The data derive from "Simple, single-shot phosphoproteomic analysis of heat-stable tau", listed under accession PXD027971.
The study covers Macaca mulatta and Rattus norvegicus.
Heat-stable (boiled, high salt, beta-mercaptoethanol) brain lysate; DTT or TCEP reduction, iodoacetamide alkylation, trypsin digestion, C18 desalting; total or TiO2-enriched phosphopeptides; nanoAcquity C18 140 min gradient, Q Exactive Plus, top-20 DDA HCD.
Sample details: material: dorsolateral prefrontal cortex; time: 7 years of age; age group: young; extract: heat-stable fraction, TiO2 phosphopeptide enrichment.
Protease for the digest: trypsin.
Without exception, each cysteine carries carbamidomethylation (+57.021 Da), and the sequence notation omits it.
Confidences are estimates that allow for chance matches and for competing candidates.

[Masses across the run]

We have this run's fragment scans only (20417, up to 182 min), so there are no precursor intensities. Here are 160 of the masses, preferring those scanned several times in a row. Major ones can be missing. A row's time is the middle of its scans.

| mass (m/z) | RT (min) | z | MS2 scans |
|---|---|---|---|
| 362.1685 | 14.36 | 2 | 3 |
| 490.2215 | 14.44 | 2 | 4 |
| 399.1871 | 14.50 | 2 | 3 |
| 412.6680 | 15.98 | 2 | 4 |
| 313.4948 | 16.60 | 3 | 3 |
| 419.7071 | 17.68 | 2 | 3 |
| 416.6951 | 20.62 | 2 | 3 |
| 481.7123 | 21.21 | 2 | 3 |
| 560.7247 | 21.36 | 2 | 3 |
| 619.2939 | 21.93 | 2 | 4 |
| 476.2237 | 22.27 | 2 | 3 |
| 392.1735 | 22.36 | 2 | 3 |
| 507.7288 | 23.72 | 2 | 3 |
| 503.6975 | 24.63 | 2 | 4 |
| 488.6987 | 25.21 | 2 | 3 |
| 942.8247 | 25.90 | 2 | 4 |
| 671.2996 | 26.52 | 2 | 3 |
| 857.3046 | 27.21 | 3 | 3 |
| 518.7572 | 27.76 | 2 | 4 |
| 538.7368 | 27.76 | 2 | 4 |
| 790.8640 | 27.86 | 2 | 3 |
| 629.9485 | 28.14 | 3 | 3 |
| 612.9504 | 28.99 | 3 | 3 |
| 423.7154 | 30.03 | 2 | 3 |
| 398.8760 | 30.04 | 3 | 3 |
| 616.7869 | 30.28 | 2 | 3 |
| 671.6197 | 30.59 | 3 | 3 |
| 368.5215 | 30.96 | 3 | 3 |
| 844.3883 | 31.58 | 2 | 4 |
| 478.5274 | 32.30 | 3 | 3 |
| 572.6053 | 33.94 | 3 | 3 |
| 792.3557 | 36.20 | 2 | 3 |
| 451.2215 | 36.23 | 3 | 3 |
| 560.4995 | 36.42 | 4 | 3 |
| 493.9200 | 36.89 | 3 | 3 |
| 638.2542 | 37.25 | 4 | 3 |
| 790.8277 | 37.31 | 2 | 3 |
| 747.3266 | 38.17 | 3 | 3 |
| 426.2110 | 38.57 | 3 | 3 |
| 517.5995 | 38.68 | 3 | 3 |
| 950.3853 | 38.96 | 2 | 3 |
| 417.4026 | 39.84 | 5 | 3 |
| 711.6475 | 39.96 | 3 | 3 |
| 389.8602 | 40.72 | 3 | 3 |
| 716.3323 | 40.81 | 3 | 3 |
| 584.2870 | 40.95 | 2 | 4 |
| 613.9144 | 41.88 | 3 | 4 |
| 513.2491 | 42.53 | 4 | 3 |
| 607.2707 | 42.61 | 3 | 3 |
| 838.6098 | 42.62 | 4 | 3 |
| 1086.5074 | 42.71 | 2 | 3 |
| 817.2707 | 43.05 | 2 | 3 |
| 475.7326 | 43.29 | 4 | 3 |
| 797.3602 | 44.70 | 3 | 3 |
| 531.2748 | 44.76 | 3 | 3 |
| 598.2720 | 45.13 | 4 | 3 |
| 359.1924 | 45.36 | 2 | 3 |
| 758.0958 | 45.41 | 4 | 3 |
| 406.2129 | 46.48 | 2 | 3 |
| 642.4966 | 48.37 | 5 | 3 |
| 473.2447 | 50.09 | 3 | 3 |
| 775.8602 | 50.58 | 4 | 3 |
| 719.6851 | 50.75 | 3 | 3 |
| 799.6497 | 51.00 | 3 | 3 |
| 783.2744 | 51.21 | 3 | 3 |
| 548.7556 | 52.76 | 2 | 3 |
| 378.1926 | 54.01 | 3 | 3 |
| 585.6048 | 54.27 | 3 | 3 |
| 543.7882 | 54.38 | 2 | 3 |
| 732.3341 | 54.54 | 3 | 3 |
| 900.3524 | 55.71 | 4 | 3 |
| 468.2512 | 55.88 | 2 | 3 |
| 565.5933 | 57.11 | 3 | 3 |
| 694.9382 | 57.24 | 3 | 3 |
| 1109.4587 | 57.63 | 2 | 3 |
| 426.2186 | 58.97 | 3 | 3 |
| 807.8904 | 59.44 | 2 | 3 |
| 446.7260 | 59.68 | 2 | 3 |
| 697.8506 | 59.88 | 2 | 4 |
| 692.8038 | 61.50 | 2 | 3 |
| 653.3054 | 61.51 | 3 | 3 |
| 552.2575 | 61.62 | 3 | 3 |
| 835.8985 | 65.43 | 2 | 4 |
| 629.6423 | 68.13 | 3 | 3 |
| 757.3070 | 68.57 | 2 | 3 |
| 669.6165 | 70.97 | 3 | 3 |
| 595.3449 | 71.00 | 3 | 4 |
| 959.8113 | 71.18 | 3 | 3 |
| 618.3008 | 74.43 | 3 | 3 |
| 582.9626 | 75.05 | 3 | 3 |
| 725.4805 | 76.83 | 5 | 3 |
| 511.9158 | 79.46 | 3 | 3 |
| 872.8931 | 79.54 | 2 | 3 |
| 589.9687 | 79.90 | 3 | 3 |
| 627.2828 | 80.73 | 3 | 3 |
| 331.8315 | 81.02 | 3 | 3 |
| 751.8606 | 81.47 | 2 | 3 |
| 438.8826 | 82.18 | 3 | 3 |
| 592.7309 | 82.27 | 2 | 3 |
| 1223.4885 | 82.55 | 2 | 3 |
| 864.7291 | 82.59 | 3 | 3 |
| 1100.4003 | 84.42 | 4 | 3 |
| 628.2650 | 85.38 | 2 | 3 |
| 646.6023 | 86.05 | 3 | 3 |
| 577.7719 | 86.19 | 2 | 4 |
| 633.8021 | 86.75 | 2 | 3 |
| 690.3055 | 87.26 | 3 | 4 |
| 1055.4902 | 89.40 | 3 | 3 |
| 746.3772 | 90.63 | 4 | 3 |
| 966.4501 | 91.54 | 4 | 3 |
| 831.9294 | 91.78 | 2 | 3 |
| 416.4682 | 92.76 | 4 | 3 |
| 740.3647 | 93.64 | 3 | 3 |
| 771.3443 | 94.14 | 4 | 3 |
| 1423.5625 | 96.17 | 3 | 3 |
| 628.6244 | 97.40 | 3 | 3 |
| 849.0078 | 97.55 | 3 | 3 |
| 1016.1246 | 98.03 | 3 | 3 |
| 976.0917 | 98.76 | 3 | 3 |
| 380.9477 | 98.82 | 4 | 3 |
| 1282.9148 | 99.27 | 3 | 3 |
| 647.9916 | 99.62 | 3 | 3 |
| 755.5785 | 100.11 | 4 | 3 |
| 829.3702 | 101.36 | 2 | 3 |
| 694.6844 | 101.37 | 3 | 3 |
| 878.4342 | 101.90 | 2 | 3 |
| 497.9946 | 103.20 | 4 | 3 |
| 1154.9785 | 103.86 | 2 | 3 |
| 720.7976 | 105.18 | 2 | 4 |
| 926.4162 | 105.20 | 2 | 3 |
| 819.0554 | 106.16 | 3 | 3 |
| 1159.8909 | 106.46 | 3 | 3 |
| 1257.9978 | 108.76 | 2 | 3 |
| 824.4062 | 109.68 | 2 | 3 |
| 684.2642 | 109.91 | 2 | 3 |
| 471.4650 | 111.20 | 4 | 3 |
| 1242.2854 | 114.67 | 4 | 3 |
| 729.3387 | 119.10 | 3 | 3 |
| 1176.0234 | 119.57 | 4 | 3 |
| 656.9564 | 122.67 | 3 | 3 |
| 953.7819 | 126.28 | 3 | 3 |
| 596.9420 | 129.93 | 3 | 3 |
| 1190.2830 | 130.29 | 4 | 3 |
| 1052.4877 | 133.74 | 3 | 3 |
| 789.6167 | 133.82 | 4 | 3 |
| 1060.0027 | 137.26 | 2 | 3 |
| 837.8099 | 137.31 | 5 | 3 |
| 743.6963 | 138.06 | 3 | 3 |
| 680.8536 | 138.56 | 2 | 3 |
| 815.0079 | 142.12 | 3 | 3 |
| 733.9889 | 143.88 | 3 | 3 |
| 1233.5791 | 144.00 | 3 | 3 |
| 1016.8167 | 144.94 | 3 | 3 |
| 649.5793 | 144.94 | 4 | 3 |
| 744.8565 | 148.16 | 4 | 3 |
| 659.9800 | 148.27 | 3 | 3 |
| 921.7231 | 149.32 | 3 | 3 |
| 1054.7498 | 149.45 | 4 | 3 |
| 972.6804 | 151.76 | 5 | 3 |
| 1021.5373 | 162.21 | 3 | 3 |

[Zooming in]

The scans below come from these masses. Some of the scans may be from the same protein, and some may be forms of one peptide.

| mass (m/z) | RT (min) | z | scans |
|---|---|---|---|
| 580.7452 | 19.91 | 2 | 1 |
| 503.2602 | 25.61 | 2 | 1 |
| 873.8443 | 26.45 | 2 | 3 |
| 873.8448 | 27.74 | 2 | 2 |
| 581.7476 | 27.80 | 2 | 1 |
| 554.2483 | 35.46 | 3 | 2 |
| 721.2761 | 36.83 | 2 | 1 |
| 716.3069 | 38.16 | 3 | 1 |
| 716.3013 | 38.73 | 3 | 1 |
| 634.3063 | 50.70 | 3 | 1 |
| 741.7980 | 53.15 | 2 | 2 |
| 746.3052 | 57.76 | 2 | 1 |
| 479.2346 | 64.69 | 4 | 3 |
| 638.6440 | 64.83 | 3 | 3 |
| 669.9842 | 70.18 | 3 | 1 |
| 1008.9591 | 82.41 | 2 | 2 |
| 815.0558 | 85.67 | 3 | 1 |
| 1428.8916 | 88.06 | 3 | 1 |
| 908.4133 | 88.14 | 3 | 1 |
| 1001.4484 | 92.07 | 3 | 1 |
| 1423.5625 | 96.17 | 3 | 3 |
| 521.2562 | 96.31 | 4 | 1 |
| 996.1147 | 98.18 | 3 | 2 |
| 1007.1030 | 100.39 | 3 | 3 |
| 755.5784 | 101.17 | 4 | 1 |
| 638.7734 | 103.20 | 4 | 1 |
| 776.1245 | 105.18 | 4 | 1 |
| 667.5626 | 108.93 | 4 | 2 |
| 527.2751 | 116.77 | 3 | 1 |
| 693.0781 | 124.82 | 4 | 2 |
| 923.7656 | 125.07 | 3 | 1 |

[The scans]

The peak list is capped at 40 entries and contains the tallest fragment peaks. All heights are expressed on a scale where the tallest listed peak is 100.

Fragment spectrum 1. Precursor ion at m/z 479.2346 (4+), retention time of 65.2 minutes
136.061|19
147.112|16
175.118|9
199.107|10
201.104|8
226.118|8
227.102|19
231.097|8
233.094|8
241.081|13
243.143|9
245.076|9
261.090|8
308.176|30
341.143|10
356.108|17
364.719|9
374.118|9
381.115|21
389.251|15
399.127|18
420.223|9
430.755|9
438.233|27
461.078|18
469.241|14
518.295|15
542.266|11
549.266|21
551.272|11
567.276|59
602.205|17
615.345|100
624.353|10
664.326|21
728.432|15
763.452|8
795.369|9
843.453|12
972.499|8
Fragment matches: y5 = 615.345, b5-H2O = 567.276, y5(2+) = 308.176, b4-H2O = 438.233, b6-H2O = 664.326, int(PE) = 227.102, int(EED-H2O) = 356.108, y1 = 147.112, y6 = 728.432, y4 = 518.295, y3 = 389.251, int(PENK) = 469.241, y7 = 843.453, y9(2+) = 551.272, y9-H2O(2+) = 542.266, int(PE-CO) = 199.107, int(PEN) = 341.143, b7-H2O = 795.369, int(ED) = 245.076, y6(2+) = 364.719, int(NK) = 243.143, int(EED) = 374.118, b2 = 231.097, y8 = 972.499, int(ME-CO) = 233.094, int(ME) = 261.090
Possible identities:
1. ETKPEPMEEDLPENKK 99%
From: Stress-induced-phosphoprotein 1 (STIP1, H9Z4N7)

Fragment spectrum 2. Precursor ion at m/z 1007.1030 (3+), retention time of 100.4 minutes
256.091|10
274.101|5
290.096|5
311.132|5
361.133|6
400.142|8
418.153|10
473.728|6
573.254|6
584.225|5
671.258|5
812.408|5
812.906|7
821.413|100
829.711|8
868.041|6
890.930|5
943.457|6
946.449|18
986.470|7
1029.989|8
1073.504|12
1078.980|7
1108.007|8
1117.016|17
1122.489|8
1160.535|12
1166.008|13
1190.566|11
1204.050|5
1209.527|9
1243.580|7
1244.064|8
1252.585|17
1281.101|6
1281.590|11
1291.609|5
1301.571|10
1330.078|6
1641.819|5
Fragment matches: y13(2+) = 821.413, y7 = 946.449, y20-H3PO4(2+) = 1117.016, y23-H3PO4(2+) = 1252.585, y20(2+) = 1166.008, y19-H3PO4(2+) = 1073.504, y21-H3PO4(2+) = 1160.535, y9 = 1190.566, y23(2+) = 1301.571, b3-H2O = 256.091, b5 = 418.153, y21(2+) = 1209.527, y19(2+) = 1122.489, y18-H3PO4(2+) = 1029.989, b5-H2O = 400.142, y17-H3PO4(2+) = 986.470, y13-NH3(2+) = 812.906, y18(2+) = 1078.980, y7(2+) = 473.728, y24(2+) = 1330.078, y4 = 573.254, b4 = 361.133, y22-H3PO4(2+) = 1204.050, b8-H2O = 671.258, b7-H2O = 584.225, int(SDS) = 290.096, y13 = 1641.819, y10 = 1291.609, b3 = 274.101, y13-H2O(2+) = 812.408
Possible identities:
1. ASDSGPSSSSSSSSS(ph)PPRTPFPYITCHR 70%
2. ASDSGPSSSSSS(ph)SSSPPRTPFPYITCHR 10%
3. ASDSGPSSSSSSS(ph)SSPPRTPFPYITCHR 10%
4. ASDSGPSSSSSSSS(ph)SPPRTPFPYITCHR 5%
The site of the modification is ambiguous.
From: Drebrin (DBN1, F6WFH5)

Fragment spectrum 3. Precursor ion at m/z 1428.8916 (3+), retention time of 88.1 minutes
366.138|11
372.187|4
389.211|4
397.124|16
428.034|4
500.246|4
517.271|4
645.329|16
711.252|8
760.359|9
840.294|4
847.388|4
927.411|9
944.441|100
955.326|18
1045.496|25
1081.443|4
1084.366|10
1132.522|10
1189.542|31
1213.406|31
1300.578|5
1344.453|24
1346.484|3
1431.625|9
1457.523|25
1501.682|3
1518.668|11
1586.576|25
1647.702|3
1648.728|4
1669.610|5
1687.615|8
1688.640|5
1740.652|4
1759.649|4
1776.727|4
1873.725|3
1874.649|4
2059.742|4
Fragment matches: y8 = 944.441, y11 = 1189.542, b10 = 1213.406, b13 = 1586.576, b12 = 1457.523, y9 = 1045.496, b11 = 1344.453, b8 = 955.326, y5 = 645.329, y14 = 1518.668, b9 = 1084.366, y10 = 1132.522, y13 = 1431.625, y6 = 760.359, y8-NH3 = 927.411, b6 = 711.252, b14 = 1687.615, y12-NH3 = 1300.578, b14-H2O = 1669.610, y4 = 517.271, b18 = 2059.742, y3 = 389.211, b7 = 840.294, y4-NH3 = 500.246, y7 = 847.388, y3-NH3 = 372.187, b15-H2O = 1740.652, y15 = 1647.702
Possible identities:
1. DLHDDDEDEEMLETADGESM(ox)NTEESNQGSTPSDQQQNK 99%
From: Protein phosphatase 1 regulatory inhibitor subunit 2 (PPP1R2, F6T1H7)

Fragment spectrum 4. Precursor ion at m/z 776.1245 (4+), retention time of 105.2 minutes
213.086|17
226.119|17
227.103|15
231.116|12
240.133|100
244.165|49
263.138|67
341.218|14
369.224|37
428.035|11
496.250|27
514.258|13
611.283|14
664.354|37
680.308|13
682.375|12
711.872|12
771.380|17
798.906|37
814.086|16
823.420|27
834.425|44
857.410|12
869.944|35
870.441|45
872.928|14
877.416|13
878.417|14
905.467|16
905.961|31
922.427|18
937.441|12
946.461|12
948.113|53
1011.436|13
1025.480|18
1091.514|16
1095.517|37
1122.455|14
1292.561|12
Fragment matches: b17(2+) 13C = 870.441, b16(2+) = 834.425, y11-H3PO4 = 1095.517, b15(2+) = 798.906, b12(2+) = 664.354, b17(2+) = 869.944, b18(2+) 13C = 905.961, y4 = 496.250, b18(2+) = 905.467, y5 = 611.283, y10 = 1122.455, y12 = 1292.561, y9-H3PO4 = 937.441
Possible identities:
1. VRGPVPQHVVEEPDGAAAVASGSS(ph)LDSFSR 45%
2. VRGPVPQHVVEEPDGAAAVASGS(ph)SLDSFSR 30%
3. VRGPVPQHVVEEPDGAAAVAS(ph)GSSLDSFSR 15%
The site of the modification is ambiguous.
From: Proline-rich transmembrane protein 3 (PRRT3, F7HJU3)

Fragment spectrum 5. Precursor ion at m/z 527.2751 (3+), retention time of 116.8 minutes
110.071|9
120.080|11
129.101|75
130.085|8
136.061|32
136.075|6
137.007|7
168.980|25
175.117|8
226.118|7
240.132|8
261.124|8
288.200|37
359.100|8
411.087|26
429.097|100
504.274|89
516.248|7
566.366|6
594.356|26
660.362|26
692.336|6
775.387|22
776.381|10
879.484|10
Fragment matches: y4 = 504.274, y2 = 288.200, y6 = 660.362, b6-H3PO4 = 594.356, y7 = 775.387, b9-H3PO4 = 879.484, y1 = 175.117, b6 = 692.336
Possible identities:
1. SKLS(ph)PVLDGVSELR 75%
2. S(ph)KLSPVLDGVSELR 25%
The site of the modification is ambiguous.
From: T-box brain protein 1 (TBR1, F7HMW5)

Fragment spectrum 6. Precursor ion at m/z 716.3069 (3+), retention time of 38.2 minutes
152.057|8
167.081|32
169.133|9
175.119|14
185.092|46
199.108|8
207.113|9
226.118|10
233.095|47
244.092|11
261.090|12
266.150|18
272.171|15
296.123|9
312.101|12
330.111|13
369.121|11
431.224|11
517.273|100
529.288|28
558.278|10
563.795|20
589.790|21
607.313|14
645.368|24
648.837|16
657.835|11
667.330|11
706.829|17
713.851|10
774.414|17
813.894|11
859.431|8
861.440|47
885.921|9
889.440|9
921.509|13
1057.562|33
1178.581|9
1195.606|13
Fragment matches: y5 = 517.273, y8 = 861.440, a2 = 233.095, int(PS) = 185.092, y10 = 1057.562, int(PS-H2O) = 167.081, y10(2+) = 529.288, y6 = 645.368, y11-H3PO4(2+) = 563.795, y13(2+) = 706.829, y7 = 774.414, y1 = 175.119, y12-H3PO4(2+) = 607.313, b3-H2O = 330.111, b2 = 261.090, y13-H3PO4(2+) = 657.835, y8(2+) = 431.224, int(NE) = 244.092
Possible identities:
1. EMSGSNETSS(ph)PVSEKPSASR 95%
From: SRC kinase signaling inhibitor 1 (SRCIN1, F7AKD9)

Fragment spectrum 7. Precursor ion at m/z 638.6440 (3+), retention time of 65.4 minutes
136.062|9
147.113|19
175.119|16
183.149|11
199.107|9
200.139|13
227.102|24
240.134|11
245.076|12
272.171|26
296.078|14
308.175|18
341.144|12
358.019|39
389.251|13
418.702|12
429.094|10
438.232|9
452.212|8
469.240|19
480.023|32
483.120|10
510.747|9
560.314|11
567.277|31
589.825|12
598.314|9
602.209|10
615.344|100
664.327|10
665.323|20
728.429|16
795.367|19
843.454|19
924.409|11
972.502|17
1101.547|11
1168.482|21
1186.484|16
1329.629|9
Same neutral mass as scan 1, at another charge and at about the same time. The peaks in common include that scan's y1, y3, y5, y5(2+), y6, y7 and y8.
Fragment matches: y5 = 615.344, b5-H2O = 567.277, int(PE) = 227.102, b10-H2O = 1168.482, y11(2+) = 665.323, b7-H2O = 795.367, y7 = 843.454, int(PENK) = 469.240, y1 = 147.113, y5(2+) = 308.175, y8 = 972.502, y6 = 728.429, b10 = 1186.484, y3 = 389.251, int(PEN) = 341.144, int(ED) = 245.076, b8-H2O = 924.409, y9 = 1101.547, b6-H2O = 664.327, int(PMEED) = 602.209, y11 = 1329.629, y5-NH3 = 598.314, int(PE-CO) = 199.107, b4-H2O = 438.232
Possible identities:
1. ETKPEPMEEDLPENKK 99%
From: Stress-induced-phosphoprotein 1 (STIP1, H9Z4N7)

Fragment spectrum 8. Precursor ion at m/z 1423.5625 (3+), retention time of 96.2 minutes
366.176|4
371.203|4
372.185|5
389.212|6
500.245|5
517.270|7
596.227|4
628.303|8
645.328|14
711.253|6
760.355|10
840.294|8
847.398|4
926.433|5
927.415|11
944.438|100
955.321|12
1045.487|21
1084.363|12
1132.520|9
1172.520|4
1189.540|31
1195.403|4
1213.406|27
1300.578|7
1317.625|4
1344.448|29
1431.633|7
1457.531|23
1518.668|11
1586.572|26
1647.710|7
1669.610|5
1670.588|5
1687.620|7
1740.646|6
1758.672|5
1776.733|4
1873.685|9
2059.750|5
Relative to scan 3, this peptide measures about 15.99 Da lighter. Shared peaks include that scan's y6, y8, y9, y10, y11, y13, y14 and y15.
Fragment matches: y8 = 944.438, y11 = 1189.540, b11 = 1344.448, b10 = 1213.406, b13 = 1586.572, b12 = 1457.531, y9 = 1045.487, y5 = 645.328, b9 = 1084.363, b8 = 955.321, y14 = 1518.668, y8-NH3 = 927.415, y6 = 760.355, b16 = 1873.685, y10 = 1132.520, b7 = 840.294, y5-NH3 = 628.303, y12-NH3 = 1300.578, y4 = 517.270, b14 = 1687.620, y15 = 1647.710, y13 = 1431.633, b6 = 711.253, b15-H2O = 1740.646, y3 = 389.212, b18 = 2059.750, y3-NH3 = 372.185, b15 = 1758.672, b14-H2O = 1669.610, y8-H2O = 926.433, y4-NH3 = 500.245, b10-H2O = 1195.403, y3-H2O = 371.203, b3 = 366.176, b5 = 596.227, y11-NH3 = 1172.520
Possible identities:
1. DLHDDDEDEEMLETADGESMNTEESNQGSTPSDQQQNK 99%
From: Protein phosphatase 1 regulatory inhibitor subunit 2 (PPP1R2, F6T1H7)

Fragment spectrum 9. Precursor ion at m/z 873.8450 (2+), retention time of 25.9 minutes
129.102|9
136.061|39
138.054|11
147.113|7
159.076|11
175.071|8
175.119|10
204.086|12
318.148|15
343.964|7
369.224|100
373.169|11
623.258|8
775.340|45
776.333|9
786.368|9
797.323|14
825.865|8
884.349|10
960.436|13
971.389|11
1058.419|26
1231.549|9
Fragment matches: y3 = 369.224, y10 = 1058.419, y7 = 797.323, y10-H3PO4 = 960.436, y9 = 971.389, b2 = 159.076, y8 = 884.349, y1 = 175.119, y13-H3PO4 = 1231.549, y8-H3PO4 = 786.368, y5 = 623.258, int(SS) = 175.071
Possible identities:
1. ASDSGPSSSSSSSSS(ph)PPR 80%
2. ASDSGPSSSSSSSS(ph)SPPR 10%
3. ASDSGPSSSSSSS(ph)SSPPR 5%
The site of the modification is ambiguous.
From: Drebrin (DBN1, F6WFH5)

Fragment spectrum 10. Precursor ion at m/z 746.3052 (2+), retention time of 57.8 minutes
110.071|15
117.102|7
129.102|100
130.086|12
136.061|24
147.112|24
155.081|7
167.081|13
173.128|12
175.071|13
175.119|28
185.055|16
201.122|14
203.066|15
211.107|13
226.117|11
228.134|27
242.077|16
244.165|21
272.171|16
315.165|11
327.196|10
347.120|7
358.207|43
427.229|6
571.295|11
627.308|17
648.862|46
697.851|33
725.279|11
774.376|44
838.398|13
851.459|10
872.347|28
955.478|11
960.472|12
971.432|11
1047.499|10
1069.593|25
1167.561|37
Fragment matches: y1-H2O = 129.102, y8-H3PO4 = 774.376, y4 = 358.207, y8 = 872.347, y1 = 147.112, y7-H3PO4 = 627.308, b2-H2O = 185.055, b3-H2O = 242.077, b2 = 203.066, a2 = 175.071, y10-H3PO4 = 960.472, y1-NH3 = 130.086, y9 = 971.432, y7 = 725.279, y11-H3PO4 = 1047.499, b4 = 347.120, y5-H3PO4 = 427.229
Possible identities:
1. DSGSSSVFAES(ph)PGGK 99%
From: SRC kinase signaling inhibitor 1 (SRCIN1, F7AKD9)

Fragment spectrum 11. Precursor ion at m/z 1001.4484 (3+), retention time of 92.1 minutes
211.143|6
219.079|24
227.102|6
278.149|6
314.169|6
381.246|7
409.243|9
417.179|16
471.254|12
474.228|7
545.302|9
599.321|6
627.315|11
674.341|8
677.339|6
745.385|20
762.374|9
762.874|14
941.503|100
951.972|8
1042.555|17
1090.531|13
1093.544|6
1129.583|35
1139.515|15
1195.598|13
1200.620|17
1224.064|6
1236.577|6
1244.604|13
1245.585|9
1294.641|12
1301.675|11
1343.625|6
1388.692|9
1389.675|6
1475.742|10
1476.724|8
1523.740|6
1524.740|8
Fragment matches: y8 = 941.503, y10 = 1129.583, b2 = 219.079, y6 = 745.385, y9 = 1042.555, y11 = 1200.620, b4 = 417.179, y21-H3PO4(2+) = 1139.515, y23-H3PO4(2+) = 1244.604, y8(2+) = 471.254, y12 = 1301.675, b6 = 627.315, y14 = 1475.742, int(PTPI) = 409.243, y13 = 1388.692, y4 = 545.302, b11 = 1245.585, y5 = 674.341, int(PI) = 211.143, a6 = 599.321, y25-H3PO4(2+) = 1343.625
Possible identities:
1. M(ox)APTPIPTRS(ph)PS(ph)DSSTASTPVAEQIER 40%
2. M(ox)APTPIPT(ph)RS(ph)PSDSSTASTPVAEQIER 30%
3. M(ox)APTPIPTRS(ph)PSDS(ph)STASTPVAEQIER 10%
4. M(ox)APTPIPT(ph)RSPS(ph)DSSTASTPVAEQIER 5%
The site of the modification is ambiguous.
From: Drebrin (DBN1, F6WFH5)

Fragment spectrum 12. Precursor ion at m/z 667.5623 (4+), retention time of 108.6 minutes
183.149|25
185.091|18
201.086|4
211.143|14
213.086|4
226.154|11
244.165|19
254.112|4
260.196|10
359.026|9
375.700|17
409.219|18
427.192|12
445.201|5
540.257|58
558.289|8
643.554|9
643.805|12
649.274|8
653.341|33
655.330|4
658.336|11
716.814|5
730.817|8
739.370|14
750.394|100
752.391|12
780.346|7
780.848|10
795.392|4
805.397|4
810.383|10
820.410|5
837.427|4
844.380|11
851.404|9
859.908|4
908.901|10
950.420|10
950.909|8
Fragment matches: y6 = 750.394, y4 = 540.257, y5 = 653.341, int(PL-CO) = 183.149, y3 = 409.219, y6(2+) = 375.700, int(PL) = 211.143, b8-H3PO4 = 739.370, b5-H2O = 427.192, int(PK) = 226.154, b15(2+) = 844.380, b17-H2O(2+) = 950.420, b16(2+) = 908.901, b14(2+) 13C = 780.848, y13-NH3(2+) = 810.383, b13(2+) = 730.817, b17-NH3(2+) = 950.909, b12(2+) = 649.274, b14(2+) = 780.346, b5 = 445.201, b15-H3PO4(2+) = 795.392, b16-H3PO4(2+) = 859.908
Possible identities:
1. SGAQTPKS(ph)PPEHYVQETPLMFSR 80%
2. SGAQT(ph)PKSPPEHYVQETPLMFSR 15%
The site of the modification is ambiguous.
From: Adenomatous polyposis coli protein (EGK_16751, G7MVJ3)

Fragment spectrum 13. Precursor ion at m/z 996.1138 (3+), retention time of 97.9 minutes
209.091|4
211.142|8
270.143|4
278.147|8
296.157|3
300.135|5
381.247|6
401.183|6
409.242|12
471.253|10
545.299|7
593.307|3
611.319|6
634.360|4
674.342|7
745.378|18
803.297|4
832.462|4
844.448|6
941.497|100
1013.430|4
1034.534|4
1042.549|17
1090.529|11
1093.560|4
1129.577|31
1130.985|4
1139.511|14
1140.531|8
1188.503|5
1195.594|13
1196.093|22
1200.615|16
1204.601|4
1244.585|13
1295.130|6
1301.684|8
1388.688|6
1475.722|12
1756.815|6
Fragment matches: y8 = 941.497, y10 = 1129.577, y6 = 745.378, y9 = 1042.549, y11 = 1200.615, y21-H3PO4(2+) = 1139.511, y23-H3PO4(2+) = 1244.585, int(PTPI) = 409.242, y14 = 1475.722, y8(2+) = 471.253, int(PI) = 211.142, int(PTP-H2O) = 278.147, y4 = 545.299, y5 = 674.342, b6 = 611.319, b4 = 401.183, y17-H3PO4 = 1756.815, y7 = 844.448, y13 = 1388.688, b3 = 300.135, y21(2+) = 1188.503, int(APT) = 270.143, b10-H3PO4 = 1034.534, int(PTP) = 296.157, b6-H2O = 593.307
Possible identities:
1. MAPTPIPTRS(ph)PS(ph)DSSTASTPVAEQIER 70%
2. MAPTPIPT(ph)RSPS(ph)DSSTASTPVAEQIER 10%
3. MAPTPIPTRS(ph)PSDS(ph)STASTPVAEQIER 5%
4. MAPTPIPT(ph)RS(ph)PSDSSTASTPVAEQIER 5%
The site of the modification is ambiguous.
From: Drebrin (DBN1, F6WFH5)

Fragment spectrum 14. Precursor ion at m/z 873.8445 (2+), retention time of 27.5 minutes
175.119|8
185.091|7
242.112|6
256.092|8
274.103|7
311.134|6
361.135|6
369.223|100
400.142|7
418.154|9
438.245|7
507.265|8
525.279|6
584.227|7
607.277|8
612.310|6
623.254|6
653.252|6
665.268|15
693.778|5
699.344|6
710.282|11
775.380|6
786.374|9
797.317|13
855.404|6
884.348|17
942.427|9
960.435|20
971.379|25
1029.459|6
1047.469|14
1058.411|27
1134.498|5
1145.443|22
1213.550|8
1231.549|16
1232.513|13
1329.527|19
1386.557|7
Fragment matches: y3 = 369.223, y10 = 1058.411, y9 = 971.379, y11 = 1145.443, y10-H3PO4 = 960.435, y13 = 1329.527, y8 = 884.348, y13-H3PO4 = 1231.549, y13(2+) = 665.268, y11-H3PO4 = 1047.469, y7 = 797.317, y6 = 710.282, y8-H3PO4 = 786.374, b5 = 418.154, b3-H2O = 256.092, y1 = 175.119, b3 = 274.103, y14 = 1386.557, b5-H2O = 400.142, y4-H3PO4 = 438.245, b7-H2O = 584.227, int(PS) = 185.091, int(SGP) = 242.112, b4 = 361.135, y7-H3PO4 = 699.344, y5 = 623.254, y5-H3PO4 = 525.279, y6-H3PO4 = 612.310, y14(2+) = 693.778, y12-H3PO4 = 1134.498
Possible identities:
1. ASDSGPSSSSSSSSS(ph)PPR 98%
From: Drebrin (DBN1, F6WFH5)

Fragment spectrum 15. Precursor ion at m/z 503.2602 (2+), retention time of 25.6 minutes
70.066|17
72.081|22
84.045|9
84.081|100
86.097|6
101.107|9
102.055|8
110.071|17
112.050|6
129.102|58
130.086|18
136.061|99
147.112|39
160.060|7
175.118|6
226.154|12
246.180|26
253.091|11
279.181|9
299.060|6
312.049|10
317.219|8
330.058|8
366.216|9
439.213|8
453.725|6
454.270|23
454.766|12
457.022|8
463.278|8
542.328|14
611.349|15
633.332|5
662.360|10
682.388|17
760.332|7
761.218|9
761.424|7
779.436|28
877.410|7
Fragment matches: K-NH3 immonium = 84.081, y1-H2O = 129.102, y1 = 147.112, y8-H3PO4 = 779.436, y2 = 246.180, parent-H3PO4(2+) = 454.270, V immonium = 72.081, y1-NH3 = 130.086, y7-H3PO4 = 682.388, P immonium = 70.066, y6-H3PO4 = 611.349, y5 = 542.328, b2 = 226.154, b7-H3PO4 = 662.360, a1 = 101.107, b3-H2O = 279.181, Q-NH3 immonium = 84.045, b4-H3PO4 = 366.216, y8(2+) = 439.213, y3 = 317.219, y8 = 877.410, b7 = 760.332, b8-H3PO4 = 761.424
Possible identities:
1. KPAS(ph)PQAVK 99%
From: GPRIN family member 3 (GPRIN3, A0A5F7ZUZ2)

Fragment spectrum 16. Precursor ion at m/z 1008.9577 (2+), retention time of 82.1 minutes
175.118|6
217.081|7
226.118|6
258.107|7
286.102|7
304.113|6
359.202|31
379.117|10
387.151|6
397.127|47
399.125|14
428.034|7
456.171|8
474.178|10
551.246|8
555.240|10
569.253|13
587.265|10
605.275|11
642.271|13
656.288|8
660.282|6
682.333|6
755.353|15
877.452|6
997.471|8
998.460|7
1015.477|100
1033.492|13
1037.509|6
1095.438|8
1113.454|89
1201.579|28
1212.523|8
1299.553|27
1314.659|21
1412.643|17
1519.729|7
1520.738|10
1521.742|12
Fragment matches: y11-H3PO4 = 1015.477, y11 = 1113.454, y3 = 359.202, y13-H3PO4 = 1201.579, y13 = 1299.553, y14-H3PO4 = 1314.659, y14 = 1412.643, b6 = 605.275, b5-H2O = 474.178, b6-H2O = 587.265, y11-H2O = 1095.438, y12 = 1212.523, b3-H2O = 258.107, int(SE) = 217.081, int(SSE-H2O) = 286.102, int(SSE) = 304.113, b4-H2O = 387.151, y1 = 175.118
Possible identities:
1. TSSESIISVPASSTSGS(ph)PSR 55%
2. TSSESIISVPASS(ph)TSGSPSR 10%
3. TSSESIISVPASSTS(ph)GSPSR 10%
4. TSSESIISVPAS(ph)STSGSPSR 5%
5. none of these 20%
The site of the modification is ambiguous.
From: Actin-binding LIM protein 2 (ABLIM2, H9G0T0)

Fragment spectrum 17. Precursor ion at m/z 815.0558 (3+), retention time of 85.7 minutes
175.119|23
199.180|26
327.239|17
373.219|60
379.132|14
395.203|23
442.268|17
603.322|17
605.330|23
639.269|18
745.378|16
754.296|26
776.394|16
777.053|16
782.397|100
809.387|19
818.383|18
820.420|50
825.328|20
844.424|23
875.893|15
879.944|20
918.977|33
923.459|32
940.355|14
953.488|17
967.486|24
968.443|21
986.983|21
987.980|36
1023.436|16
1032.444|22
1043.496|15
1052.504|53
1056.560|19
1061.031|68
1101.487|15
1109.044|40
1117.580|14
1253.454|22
Fragment matches: parent-H3PO4(3+) = 782.397, y3 = 373.219, y20-H3PO4(2+) = 1052.504, y21-H3PO4(2+) = 1109.044, y19-H3PO4(2+) = 987.980, y18-H3PO4(2+) = 923.459, y16-H3PO4(2+) = 844.424, y1 = 175.119, b19-H3PO4(2+) = 986.983, y17-H3PO4(2+) = 879.944, parent-NH3(3+) = 809.387, b7 = 745.378, y20(2+) = 1101.487
Possible identities:
1. KLEESASFESLSPSSRPAS(ph)PTR 55%
2. KLEESASFESLS(ph)PSSRPASPTR 10%
3. KLEESASFESLSPSS(ph)RPASPTR 5%
4. KLEESASFESLSPS(ph)SRPASPTR 5%
5. none of these 25%
The site of the modification is ambiguous.
From: Adenomatous polyposis coli protein (EGK_16751, G7MVJ3)

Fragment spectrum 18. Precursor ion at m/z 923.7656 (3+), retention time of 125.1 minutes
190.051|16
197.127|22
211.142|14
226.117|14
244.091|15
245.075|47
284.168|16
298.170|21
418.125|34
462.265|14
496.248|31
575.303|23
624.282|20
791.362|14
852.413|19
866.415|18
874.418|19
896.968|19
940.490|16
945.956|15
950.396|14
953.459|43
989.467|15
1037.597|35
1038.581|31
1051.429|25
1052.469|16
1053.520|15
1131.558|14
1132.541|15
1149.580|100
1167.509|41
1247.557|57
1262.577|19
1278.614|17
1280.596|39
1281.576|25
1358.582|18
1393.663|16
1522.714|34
Fragment matches: y11-H3PO4 = 1149.580, y11 = 1247.557, y9-H3PO4 = 953.459, b11 = 1167.509, b12 = 1280.596, b14 = 1522.714, y4 = 496.248, y9 = 1051.429, y11-H3PO4(2+) = 575.303, int(PV) = 197.127, y11(2+) = 624.282, b12-H2O = 1262.577, y15(2+) = 852.413, y12-H2O = 1358.582, y12-H3PO4 = 1278.614, y2 = 284.168, b13 = 1393.663, y8 = 950.396
Possible identities:
1. LKSEGDDYSATLLEPVTSSLS(ph)PDHK 70%
2. LKSEGDDYSATLLEPVTSS(ph)LSPDHK 15%
3. LKSEGDDYSATLLEPVTS(ph)SLSPDHK 5%
The site of the modification is ambiguous.
From: PALM2 and AKAP2 fusion (PALM2AKAP2, F7C0F7)

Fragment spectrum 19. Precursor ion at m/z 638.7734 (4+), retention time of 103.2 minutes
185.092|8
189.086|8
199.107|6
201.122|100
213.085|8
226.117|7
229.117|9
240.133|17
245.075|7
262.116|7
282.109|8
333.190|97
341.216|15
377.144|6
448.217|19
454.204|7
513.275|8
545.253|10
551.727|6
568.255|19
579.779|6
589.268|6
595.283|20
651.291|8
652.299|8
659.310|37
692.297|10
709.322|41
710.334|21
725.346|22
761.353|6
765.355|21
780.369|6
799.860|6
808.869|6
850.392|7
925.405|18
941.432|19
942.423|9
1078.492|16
Fragment matches: a2 = 201.122, y2 = 333.190, y5 = 709.322, b12-H3PO4(2+) = 659.310, b6 = 725.346, b14-H3PO4(2+) = 765.355, y4 = 595.283, b10(2+) = 568.255, y3 = 448.217, b8 = 941.432, y7 = 925.405, b9 = 1078.492, y5-NH3 = 692.297, b2 = 229.117, b4 = 513.275, int(PD-CO) = 185.092, int(PD) = 213.085, y7-H2O(2+) = 454.204, int(NF) = 262.116, b15-H3PO4(2+) = 808.869, int(NFD) = 377.144
Possible identities:
1. DIQRPDSEHGLS(ph)PDSENFDWK 99%
From: Adenomatous polyposis coli protein (EGK_16751, G7MVJ3)

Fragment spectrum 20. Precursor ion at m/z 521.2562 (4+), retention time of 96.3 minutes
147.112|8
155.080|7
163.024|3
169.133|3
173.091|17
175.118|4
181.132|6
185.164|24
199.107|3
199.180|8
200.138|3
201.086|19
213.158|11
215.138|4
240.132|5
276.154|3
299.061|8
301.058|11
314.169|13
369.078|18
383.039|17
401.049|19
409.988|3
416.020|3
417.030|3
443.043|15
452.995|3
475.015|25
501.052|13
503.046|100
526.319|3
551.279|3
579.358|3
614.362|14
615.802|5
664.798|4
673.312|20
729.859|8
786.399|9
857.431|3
Fragment matches: y11-H3PO4(2+) = 673.312, b2 = 201.086, a2 = 173.091, y5-H3PO4 = 614.362, b3 = 314.169, y13-H3PO4(2+) = 786.399, y12-H3PO4(2+) = 729.859, y1 = 147.112, y10-H3PO4(2+) = 615.802, y9-H3PO4(2+) = 551.279, y2 = 276.154, b5 = 526.319
Possible identities:
1. AELVLIDEDDEKS(ph)LREK 99%
From: PALM2 and AKAP2 fusion (PALM2AKAP2, F7C0F7)

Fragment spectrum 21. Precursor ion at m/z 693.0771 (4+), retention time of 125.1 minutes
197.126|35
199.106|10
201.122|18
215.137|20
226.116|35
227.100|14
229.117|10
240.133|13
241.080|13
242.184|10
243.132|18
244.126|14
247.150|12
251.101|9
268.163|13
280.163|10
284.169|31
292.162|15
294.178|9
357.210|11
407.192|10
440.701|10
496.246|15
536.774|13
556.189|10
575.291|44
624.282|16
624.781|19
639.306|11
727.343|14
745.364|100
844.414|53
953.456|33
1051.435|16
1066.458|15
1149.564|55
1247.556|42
Fragment matches: y11-H3PO4(2+) = 575.291, y11 = 1247.556, int(PV) = 197.126, y9-H3PO4 = 953.456, y2 = 284.169, int(TL) = 215.137, y11(2+) 13C = 624.781, int(LE) = 243.132, int(VT) = 201.122, y11(2+) = 624.282, y9 = 1051.435, b10 = 1066.458, y4 = 496.246, int(EP) = 227.100, int(EP-CO) = 199.106, b2 = 242.184, int(YS) = 251.101
Possible identities:
1. LKSEGDDYSATLLEPVTSSLS(ph)PDHK 60%
2. LKSEGDDYSATLLEPVTS(ph)SLSPDHK 15%
3. LKSEGDDYSATLLEPVTSS(ph)LSPDHK 10%
4. LKSEGDDYSATLLEPVT(ph)SSLSPDHK 5%
The site of the modification is ambiguous.
From: PALM2 and AKAP2 fusion (PALM2AKAP2, F7C0F7)

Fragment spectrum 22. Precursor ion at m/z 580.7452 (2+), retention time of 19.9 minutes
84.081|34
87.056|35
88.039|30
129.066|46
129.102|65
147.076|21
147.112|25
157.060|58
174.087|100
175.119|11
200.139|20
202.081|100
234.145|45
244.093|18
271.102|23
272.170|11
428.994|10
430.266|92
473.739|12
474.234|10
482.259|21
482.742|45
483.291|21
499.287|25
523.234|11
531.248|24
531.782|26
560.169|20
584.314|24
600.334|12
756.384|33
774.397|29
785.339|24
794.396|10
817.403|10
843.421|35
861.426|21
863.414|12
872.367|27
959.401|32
Fragment matches: a2 = 174.087, b2 = 202.081, y4 = 430.266, y1-H2O = 129.102, y2 = 234.145, a1 = 87.056, K-NH3 immonium = 84.081, y9 = 959.401, y8-H3PO4 = 774.397, y8 = 872.367, y1 = 147.112, y5-H3PO4 = 499.287, y7 = 785.339, b3-H2O = 271.102, y9-H3PO4 = 861.426, y6-H3PO4 = 600.334
Possible identities:
1. NSSSSTS(ph)PVSK 95%
From: Adenomatous polyposis coli protein (EGK_16751, G7MVJ3)

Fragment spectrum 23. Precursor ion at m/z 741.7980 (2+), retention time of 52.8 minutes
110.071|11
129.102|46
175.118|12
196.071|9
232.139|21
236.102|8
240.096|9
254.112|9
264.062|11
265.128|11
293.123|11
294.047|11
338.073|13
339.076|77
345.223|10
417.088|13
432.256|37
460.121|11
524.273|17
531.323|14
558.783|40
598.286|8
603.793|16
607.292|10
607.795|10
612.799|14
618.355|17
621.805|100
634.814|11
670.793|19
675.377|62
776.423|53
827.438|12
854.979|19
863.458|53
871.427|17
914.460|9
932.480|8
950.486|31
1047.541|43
Fragment matches: y7 = 675.377, y8 = 776.423, y9 = 863.458, y11 = 1047.541, y12-H3PO4(2+) = 558.783, y4 = 432.256, y10 = 950.486, y2 = 232.139, y11(2+) = 524.273, y6 = 618.355, y5 = 531.323, b3-H3PO4 = 338.073, y1 = 175.118, y3 = 345.223, y10-H2O = 932.480
Possible identities:
1. TS(ph)S(ph)PSSTGSVSLGR 70%
2. T(ph)SS(ph)PSSTGSVSLGR 25%
The site of the modification is ambiguous.
From: Actin-binding LIM protein 2 (ABLIM2, H9G0T0)

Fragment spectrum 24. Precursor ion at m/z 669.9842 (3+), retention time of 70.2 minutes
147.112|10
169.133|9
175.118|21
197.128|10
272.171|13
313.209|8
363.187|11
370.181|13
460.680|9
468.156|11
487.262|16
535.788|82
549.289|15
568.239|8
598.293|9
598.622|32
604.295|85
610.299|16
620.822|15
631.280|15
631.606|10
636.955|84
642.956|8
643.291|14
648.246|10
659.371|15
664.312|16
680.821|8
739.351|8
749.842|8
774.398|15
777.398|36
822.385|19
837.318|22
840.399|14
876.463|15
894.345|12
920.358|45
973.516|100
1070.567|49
Fragment matches: y9 = 973.516, y10(2+) = 535.788, y10 = 1070.567, b9-H2O = 920.358, y7 = 777.398, b8 = 837.318, y9(2+) = 487.262, y6 = 664.312, y5 = 549.289, b16-H3PO4(2+) = 774.398, y8 = 876.463, b9-H3PO4 = 840.399, b4-H3PO4 = 370.181, y3 = 363.187, b4 = 468.156, b6-H2O = 648.246, y1 = 147.112, int(PV) = 197.128, b9-H2O(2+) = 460.680, int(PV-CO) = 169.133, b8-H3PO4 = 739.351
Possible identities:
1. SGRS(ph)PTGNTPPVIDSVSEK 80%
2. S(ph)GRSPTGNTPPVIDSVSEK 20%
The site of the modification is ambiguous.
From: Adenomatous polyposis coli protein (EGK_16751, G7MVJ3)

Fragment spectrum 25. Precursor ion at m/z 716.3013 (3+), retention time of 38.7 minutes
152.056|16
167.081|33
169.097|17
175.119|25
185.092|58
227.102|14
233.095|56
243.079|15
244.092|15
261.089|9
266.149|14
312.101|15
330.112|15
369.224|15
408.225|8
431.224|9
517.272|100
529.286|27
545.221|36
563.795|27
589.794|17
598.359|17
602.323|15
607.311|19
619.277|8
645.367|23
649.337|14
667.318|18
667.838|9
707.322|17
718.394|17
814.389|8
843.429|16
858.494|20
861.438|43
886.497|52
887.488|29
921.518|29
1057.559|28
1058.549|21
The same precursor as scan 6. Shared peaks include that scan's b2, y1, y5, y6, y8, y8(2+), y10 and y10(2+).
Fragment matches: y5 = 517.272, int(PS) = 185.092, a2 = 233.095, y8 = 861.438, int(PS-H2O) = 167.081, y10 = 1057.559, y10(2+) = 529.286, y11-H3PO4(2+) = 563.795, y1 = 175.119, y6 = 645.367, y12-H3PO4(2+) = 607.311, y8-H2O = 843.429, b2-H2O = 243.079, b3-H2O = 330.112, int(NE) = 244.092, b2 = 261.089, y8(2+) = 431.224
Possible identities:
1. EMSGSNETSS(ph)PVSEKPSASR 85%
2. none of these 15%
From: SRC kinase signaling inhibitor 1 (SRCIN1, F7AKD9)

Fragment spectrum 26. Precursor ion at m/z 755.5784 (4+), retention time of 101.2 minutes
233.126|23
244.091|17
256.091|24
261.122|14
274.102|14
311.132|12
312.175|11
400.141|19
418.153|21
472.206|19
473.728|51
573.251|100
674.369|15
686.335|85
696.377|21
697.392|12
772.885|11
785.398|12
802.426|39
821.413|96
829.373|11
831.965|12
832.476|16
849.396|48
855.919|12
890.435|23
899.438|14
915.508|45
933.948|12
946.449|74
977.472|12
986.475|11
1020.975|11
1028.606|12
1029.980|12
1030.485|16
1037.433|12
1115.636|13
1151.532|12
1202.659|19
Fragment matches: y4 = 573.251, y13(2+) = 821.413, y5 = 686.335, y7 = 946.449, y7(2+) = 473.728, y6 = 849.396, b3-H2O = 256.091, int(PY-CO) = 233.126, int(PPRTPF) = 696.377, b5 = 418.153, y3 = 472.206, b5-H2O = 400.141, y18-H3PO4(2+) 13C = 1030.485, y15-H3PO4(2+) = 899.438, int(PY) = 261.122, b3 = 274.102, y14-H3PO4(2+) = 855.919, y18-H3PO4(2+) = 1029.980, y12(2+) = 772.885, y17-H3PO4(2+) = 986.475, y2 = 312.175
Possible identities:
1. ASDSGPSSSSSSSSS(ph)PPRTPFPYITCHR 95%
From: Drebrin (DBN1, F6WFH5)

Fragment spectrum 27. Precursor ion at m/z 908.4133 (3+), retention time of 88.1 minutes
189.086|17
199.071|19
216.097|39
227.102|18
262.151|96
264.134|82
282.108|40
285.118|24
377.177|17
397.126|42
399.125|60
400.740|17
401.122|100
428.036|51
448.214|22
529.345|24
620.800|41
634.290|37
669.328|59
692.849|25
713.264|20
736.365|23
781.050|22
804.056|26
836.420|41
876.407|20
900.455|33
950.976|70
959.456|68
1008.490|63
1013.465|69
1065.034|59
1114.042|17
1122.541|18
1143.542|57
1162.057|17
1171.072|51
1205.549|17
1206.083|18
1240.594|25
Fragment matches: y17(2+) = 950.976, y18(2+) = 1008.490, y19(2+) = 1065.034, y21(2+) = 1171.072, y15(2+) = 836.420, b2 = 216.097, y16(2+) = 900.455, y12(2+) = 692.849, y4 = 529.345, b3-H3PO4 = 285.118, y13(2+) = 736.365, y21(3+) = 781.050, b2-NH3 = 199.071, y20(2+) = 1122.541, y6(2+) = 400.740
Possible identities:
1. TNS(ph)PDLDTQSLSHSSGTDRDLLQR 99%
From: Actin-binding LIM protein 2 (ABLIM2, H9G0T0)

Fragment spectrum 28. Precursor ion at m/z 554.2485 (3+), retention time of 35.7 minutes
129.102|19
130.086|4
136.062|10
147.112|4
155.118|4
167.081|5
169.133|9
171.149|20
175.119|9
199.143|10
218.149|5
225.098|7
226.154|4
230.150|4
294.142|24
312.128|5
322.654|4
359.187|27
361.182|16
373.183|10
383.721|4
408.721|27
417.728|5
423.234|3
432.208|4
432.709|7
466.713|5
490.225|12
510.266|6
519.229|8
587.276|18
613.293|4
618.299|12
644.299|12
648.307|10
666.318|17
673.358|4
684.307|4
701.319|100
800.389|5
Fragment matches: y7 = 701.319, y5(2+) = 294.142, a2 = 171.149, y5 = 587.276, b7-H3PO4 = 666.318, y3 = 361.182, y4 = 490.225, y6 = 644.299, b2 = 199.143, y1 = 175.119, int(SH) = 225.098, b5 = 510.266, int(SHS) = 312.128, y8 = 800.389, y6(2+) = 322.654, b4 = 423.234
Possible identities:
1. VVSHSSS(ph)PVGGPEGER 75%
2. VVSHSS(ph)SPVGGPEGER 25%
The site of the modification is ambiguous.
From: GPRIN family member 3 (GPRIN3, A0A5F7ZUZ2)

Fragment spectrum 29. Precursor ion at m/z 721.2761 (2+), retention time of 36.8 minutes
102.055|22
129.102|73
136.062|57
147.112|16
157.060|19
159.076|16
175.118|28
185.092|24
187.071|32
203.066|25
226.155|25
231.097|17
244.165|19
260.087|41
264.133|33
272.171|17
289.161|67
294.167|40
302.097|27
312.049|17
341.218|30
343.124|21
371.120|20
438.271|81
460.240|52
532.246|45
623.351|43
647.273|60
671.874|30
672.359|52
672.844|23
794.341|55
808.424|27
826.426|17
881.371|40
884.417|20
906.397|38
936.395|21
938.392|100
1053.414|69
Fragment matches: y8 = 938.392, y9 = 1053.414, y2 = 289.161, y5 = 647.273, y6 = 794.341, y4 = 532.246, b3 = 260.087, y7 = 881.371, y1 = 175.118, int(DGE) = 302.097, b2 = 203.066, E immonium = 102.055, b4-H2O = 371.120
Possible identities:
1. SDGEDGSFDQDNR 99%
From: Actin-binding LIM protein 2 (ABLIM2, H9G0T0)

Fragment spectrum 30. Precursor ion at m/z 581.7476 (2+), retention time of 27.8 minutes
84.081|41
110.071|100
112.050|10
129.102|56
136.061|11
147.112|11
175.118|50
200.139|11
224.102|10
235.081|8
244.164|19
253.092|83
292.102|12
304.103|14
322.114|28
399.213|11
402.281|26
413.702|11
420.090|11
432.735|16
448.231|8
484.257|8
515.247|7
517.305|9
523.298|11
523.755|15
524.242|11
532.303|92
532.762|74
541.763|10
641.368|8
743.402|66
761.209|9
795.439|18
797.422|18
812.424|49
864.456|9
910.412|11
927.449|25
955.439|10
Fragment matches: H immonium = 110.071, b2 = 253.092, parent-H3PO4(2+) = 532.762, y6 = 743.402, y1 = 175.118, y7-H3PO4 = 812.424, K-NH3 immonium = 84.081, b3-H3PO4 = 322.114, y3 = 402.281, y8-H3PO4 = 927.449, b3 = 420.090, b6 = 761.209, y4 = 517.305, b2-H2O = 235.081
Possible identities:
1. HDS(ph)PEDVKR 99%
From: Stress-induced-phosphoprotein 1 (STIP1, H9Z4N7)

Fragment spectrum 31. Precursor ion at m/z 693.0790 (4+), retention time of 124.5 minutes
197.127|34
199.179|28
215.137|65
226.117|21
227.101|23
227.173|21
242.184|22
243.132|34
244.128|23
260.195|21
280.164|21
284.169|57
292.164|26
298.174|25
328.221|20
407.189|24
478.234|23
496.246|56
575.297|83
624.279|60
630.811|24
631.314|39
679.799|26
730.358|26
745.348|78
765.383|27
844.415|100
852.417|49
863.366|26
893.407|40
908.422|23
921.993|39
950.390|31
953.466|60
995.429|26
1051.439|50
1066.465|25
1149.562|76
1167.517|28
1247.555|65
Fragment matches: y11-H3PO4(2+) = 575.297, b7 = 745.348, y11-H3PO4 = 1149.562, int(TL) = 215.137, y11 = 1247.555, y11(2+) = 624.279, y9-H3PO4 = 953.466, y2 = 284.169, y4 = 496.246, y9 = 1051.439, y15(2+) = 852.417, int(PV) = 197.127, int(LE) = 243.132, y8 = 950.390, int(LL-CO) = 199.179, b11 = 1167.517, y7-H3PO4 = 765.383, y7 = 863.366, y12-H2O(2+) = 679.799, b9 = 995.429, int(PVT) = 298.174, b10 = 1066.465, y4-H2O = 478.234, int(EP) = 227.101, b2 = 242.184, int(LL) = 227.173, int(PVT-H2O) = 280.164, int(TLL) = 328.221
Possible identities:
1. LKSEGDDYSATLLEPVTSSLS(ph)PDHK 75%
2. LKSEGDDYSATLLEPVTSS(ph)LSPDHK 15%
The site of the modification is ambiguous.
From: PALM2 and AKAP2 fusion (PALM2AKAP2, F7C0F7)

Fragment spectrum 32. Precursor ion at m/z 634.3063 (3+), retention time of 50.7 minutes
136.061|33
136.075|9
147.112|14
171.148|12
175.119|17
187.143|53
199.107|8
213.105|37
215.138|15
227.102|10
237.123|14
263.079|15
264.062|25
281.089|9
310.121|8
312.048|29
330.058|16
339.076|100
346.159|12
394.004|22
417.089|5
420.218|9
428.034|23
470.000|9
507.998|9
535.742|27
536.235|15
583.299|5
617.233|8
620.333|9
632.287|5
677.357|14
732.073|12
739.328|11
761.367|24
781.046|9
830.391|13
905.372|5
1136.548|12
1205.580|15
Fragment matches: a2 = 187.143, y1 = 175.119, b2 = 215.138, y13-H2O = 1205.580, y7 = 677.357, y12 = 1136.548, y4 = 420.218, y6 = 620.333, b13-H2O(2+) = 632.287
Possible identities:
1. TLS(ph)PAKSPSSSTGSIASSR 40%
2. TLSPAKS(ph)PSSSTGSIASSR 40%
3. none of these 20%
The site of the modification is ambiguous.
From: ADAM metallopeptidase domain 22 (EGK_13962, G7MLY3)

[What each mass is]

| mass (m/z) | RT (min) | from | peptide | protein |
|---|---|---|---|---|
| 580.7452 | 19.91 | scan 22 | NSSSSTS(ph)PVSK | Adenomatous polyposis coli protein (G7MVJ3) |
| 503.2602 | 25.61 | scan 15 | KPAS(ph)PQAVK | GPRIN3 |
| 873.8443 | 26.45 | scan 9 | ASDSGPSSSSSSSSS(ph)PPR (site uncertain) | DBN1 |
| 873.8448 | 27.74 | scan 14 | ASDSGPSSSSSSSSS(ph)PPR | DBN1 |
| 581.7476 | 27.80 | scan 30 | HDS(ph)PEDVKR | STIP1 |
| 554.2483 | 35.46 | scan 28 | VVSHSSS(ph)PVGGPEGER (site uncertain) | GPRIN3 |
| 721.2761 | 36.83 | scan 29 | SDGEDGSFDQDNR | ABLIM2 |
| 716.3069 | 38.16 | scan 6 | EMSGSNETSS(ph)PVSEKPSASR | SRCIN1 |
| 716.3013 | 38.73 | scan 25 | EMSGSNETSS(ph)PVSEKPSASR | SRCIN1 |
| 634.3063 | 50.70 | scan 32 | TLS(ph)PAKSPSSSTGSIASSR (site uncertain) | ADAM metallopeptidase domain 22 (G7MLY3) |
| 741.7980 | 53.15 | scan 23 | TS(ph)S(ph)PSSTGSVSLGR (site uncertain) | ABLIM2 |
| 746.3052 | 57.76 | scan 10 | DSGSSSVFAES(ph)PGGK | SRCIN1 |
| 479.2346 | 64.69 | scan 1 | ETKPEPMEEDLPENKK | STIP1 |
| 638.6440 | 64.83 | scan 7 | ETKPEPMEEDLPENKK | STIP1 |
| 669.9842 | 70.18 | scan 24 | SGRS(ph)PTGNTPPVIDSVSEK (site uncertain) | Adenomatous polyposis coli protein (G7MVJ3) |
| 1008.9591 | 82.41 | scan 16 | TSSESIISVPASSTSGS(ph)PSR (site uncertain) | ABLIM2 |
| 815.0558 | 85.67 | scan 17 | KLEESASFESLSPSSRPAS(ph)PTR (site uncertain) | Adenomatous polyposis coli protein (G7MVJ3) |
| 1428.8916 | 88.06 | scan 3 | DLHDDDEDEEMLETADGESM(ox)NTEESNQGSTPSDQQQNK | PPP1R2 |
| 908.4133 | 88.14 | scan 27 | TNS(ph)PDLDTQSLSHSSGTDRDLLQR | ABLIM2 |
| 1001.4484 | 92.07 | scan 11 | M(ox)APTPIPTRS(ph)PS(ph)DSSTASTPVAEQIER (site uncertain) | DBN1 |
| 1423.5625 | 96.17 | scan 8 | DLHDDDEDEEMLETADGESMNTEESNQGSTPSDQQQNK | PPP1R2 |
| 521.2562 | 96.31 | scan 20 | AELVLIDEDDEKS(ph)LREK | PALM2AKAP2 |
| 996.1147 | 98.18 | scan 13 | MAPTPIPTRS(ph)PS(ph)DSSTASTPVAEQIER (site uncertain) | DBN1 |
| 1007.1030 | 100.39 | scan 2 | ASDSGPSSSSSSSSS(ph)PPRTPFPYITCHR (site uncertain) | DBN1 |
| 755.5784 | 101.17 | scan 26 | ASDSGPSSSSSSSSS(ph)PPRTPFPYITCHR | DBN1 |
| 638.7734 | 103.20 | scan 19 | DIQRPDSEHGLS(ph)PDSENFDWK | Adenomatous polyposis coli protein (G7MVJ3) |
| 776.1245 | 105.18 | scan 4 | VRGPVPQHVVEEPDGAAAVASGSS(ph)LDSFSR (site uncertain) | PRRT3 |
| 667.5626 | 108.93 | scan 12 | SGAQTPKS(ph)PPEHYVQETPLMFSR (site uncertain) | Adenomatous polyposis coli protein (G7MVJ3) |
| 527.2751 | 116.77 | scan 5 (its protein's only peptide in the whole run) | SKLS(ph)PVLDGVSELR (site uncertain) | TBR1 (rests on one peptide) |
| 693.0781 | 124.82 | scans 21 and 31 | LKSEGDDYSATLLEPVTSSLS(ph)PDHK (site uncertain) | PALM2AKAP2 |
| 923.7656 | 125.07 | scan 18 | LKSEGDDYSATLLEPVTSSLS(ph)PDHK (site uncertain) | PALM2AKAP2 |

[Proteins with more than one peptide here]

- Scans 1, 7 and 30: 2 peptides of Stress-induced-phosphoprotein 1 (STIP1, H9Z4N7). These scans cover residues 208-223 and 479-487 of its 543 residues.
- Scans 2, 9, 11, 13, 14 and 26: 3 peptides of Drebrin (DBN1, F6WFH5). These scans cover residues 328-355 and 374-400 of its 695 residues.
- Scans 6, 10 and 25: 2 peptides of SRC kinase signaling inhibitor 1 (SRCIN1, F7AKD9). These scans cover residues 602-616 and 1496-1515 of its 1533 residues.
- Scans 12, 17, 19, 22 and 24: 5 peptides of Adenomatous polyposis coli protein (EGK_16751, G7MVJ3). These scans cover residues 1458-1480, 2177-2197, 2333-2343, 2550-2571 and 2766-2784 of its 2937 residues.
- Scans 15 and 28: 2 peptides of GPRIN family member 3 (GPRIN3, A0A5F7ZUZ2). These scans cover residues 208-223 and 539-547 of its 776 residues.
- Scans 16, 23, 27 and 29: 4 peptides of Actin-binding LIM protein 2 (ABLIM2, H9G0T0). These scans cover residues 278-297, 373-386, 490-502 and 519-542 of its 617 residues.
- Scans 18, 20, 21 and 31: 2 peptides of PALM2 and AKAP2 fusion (PALM2AKAP2, F7C0F7). These scans cover residues 338-354 and 438-462 of its 1328 residues.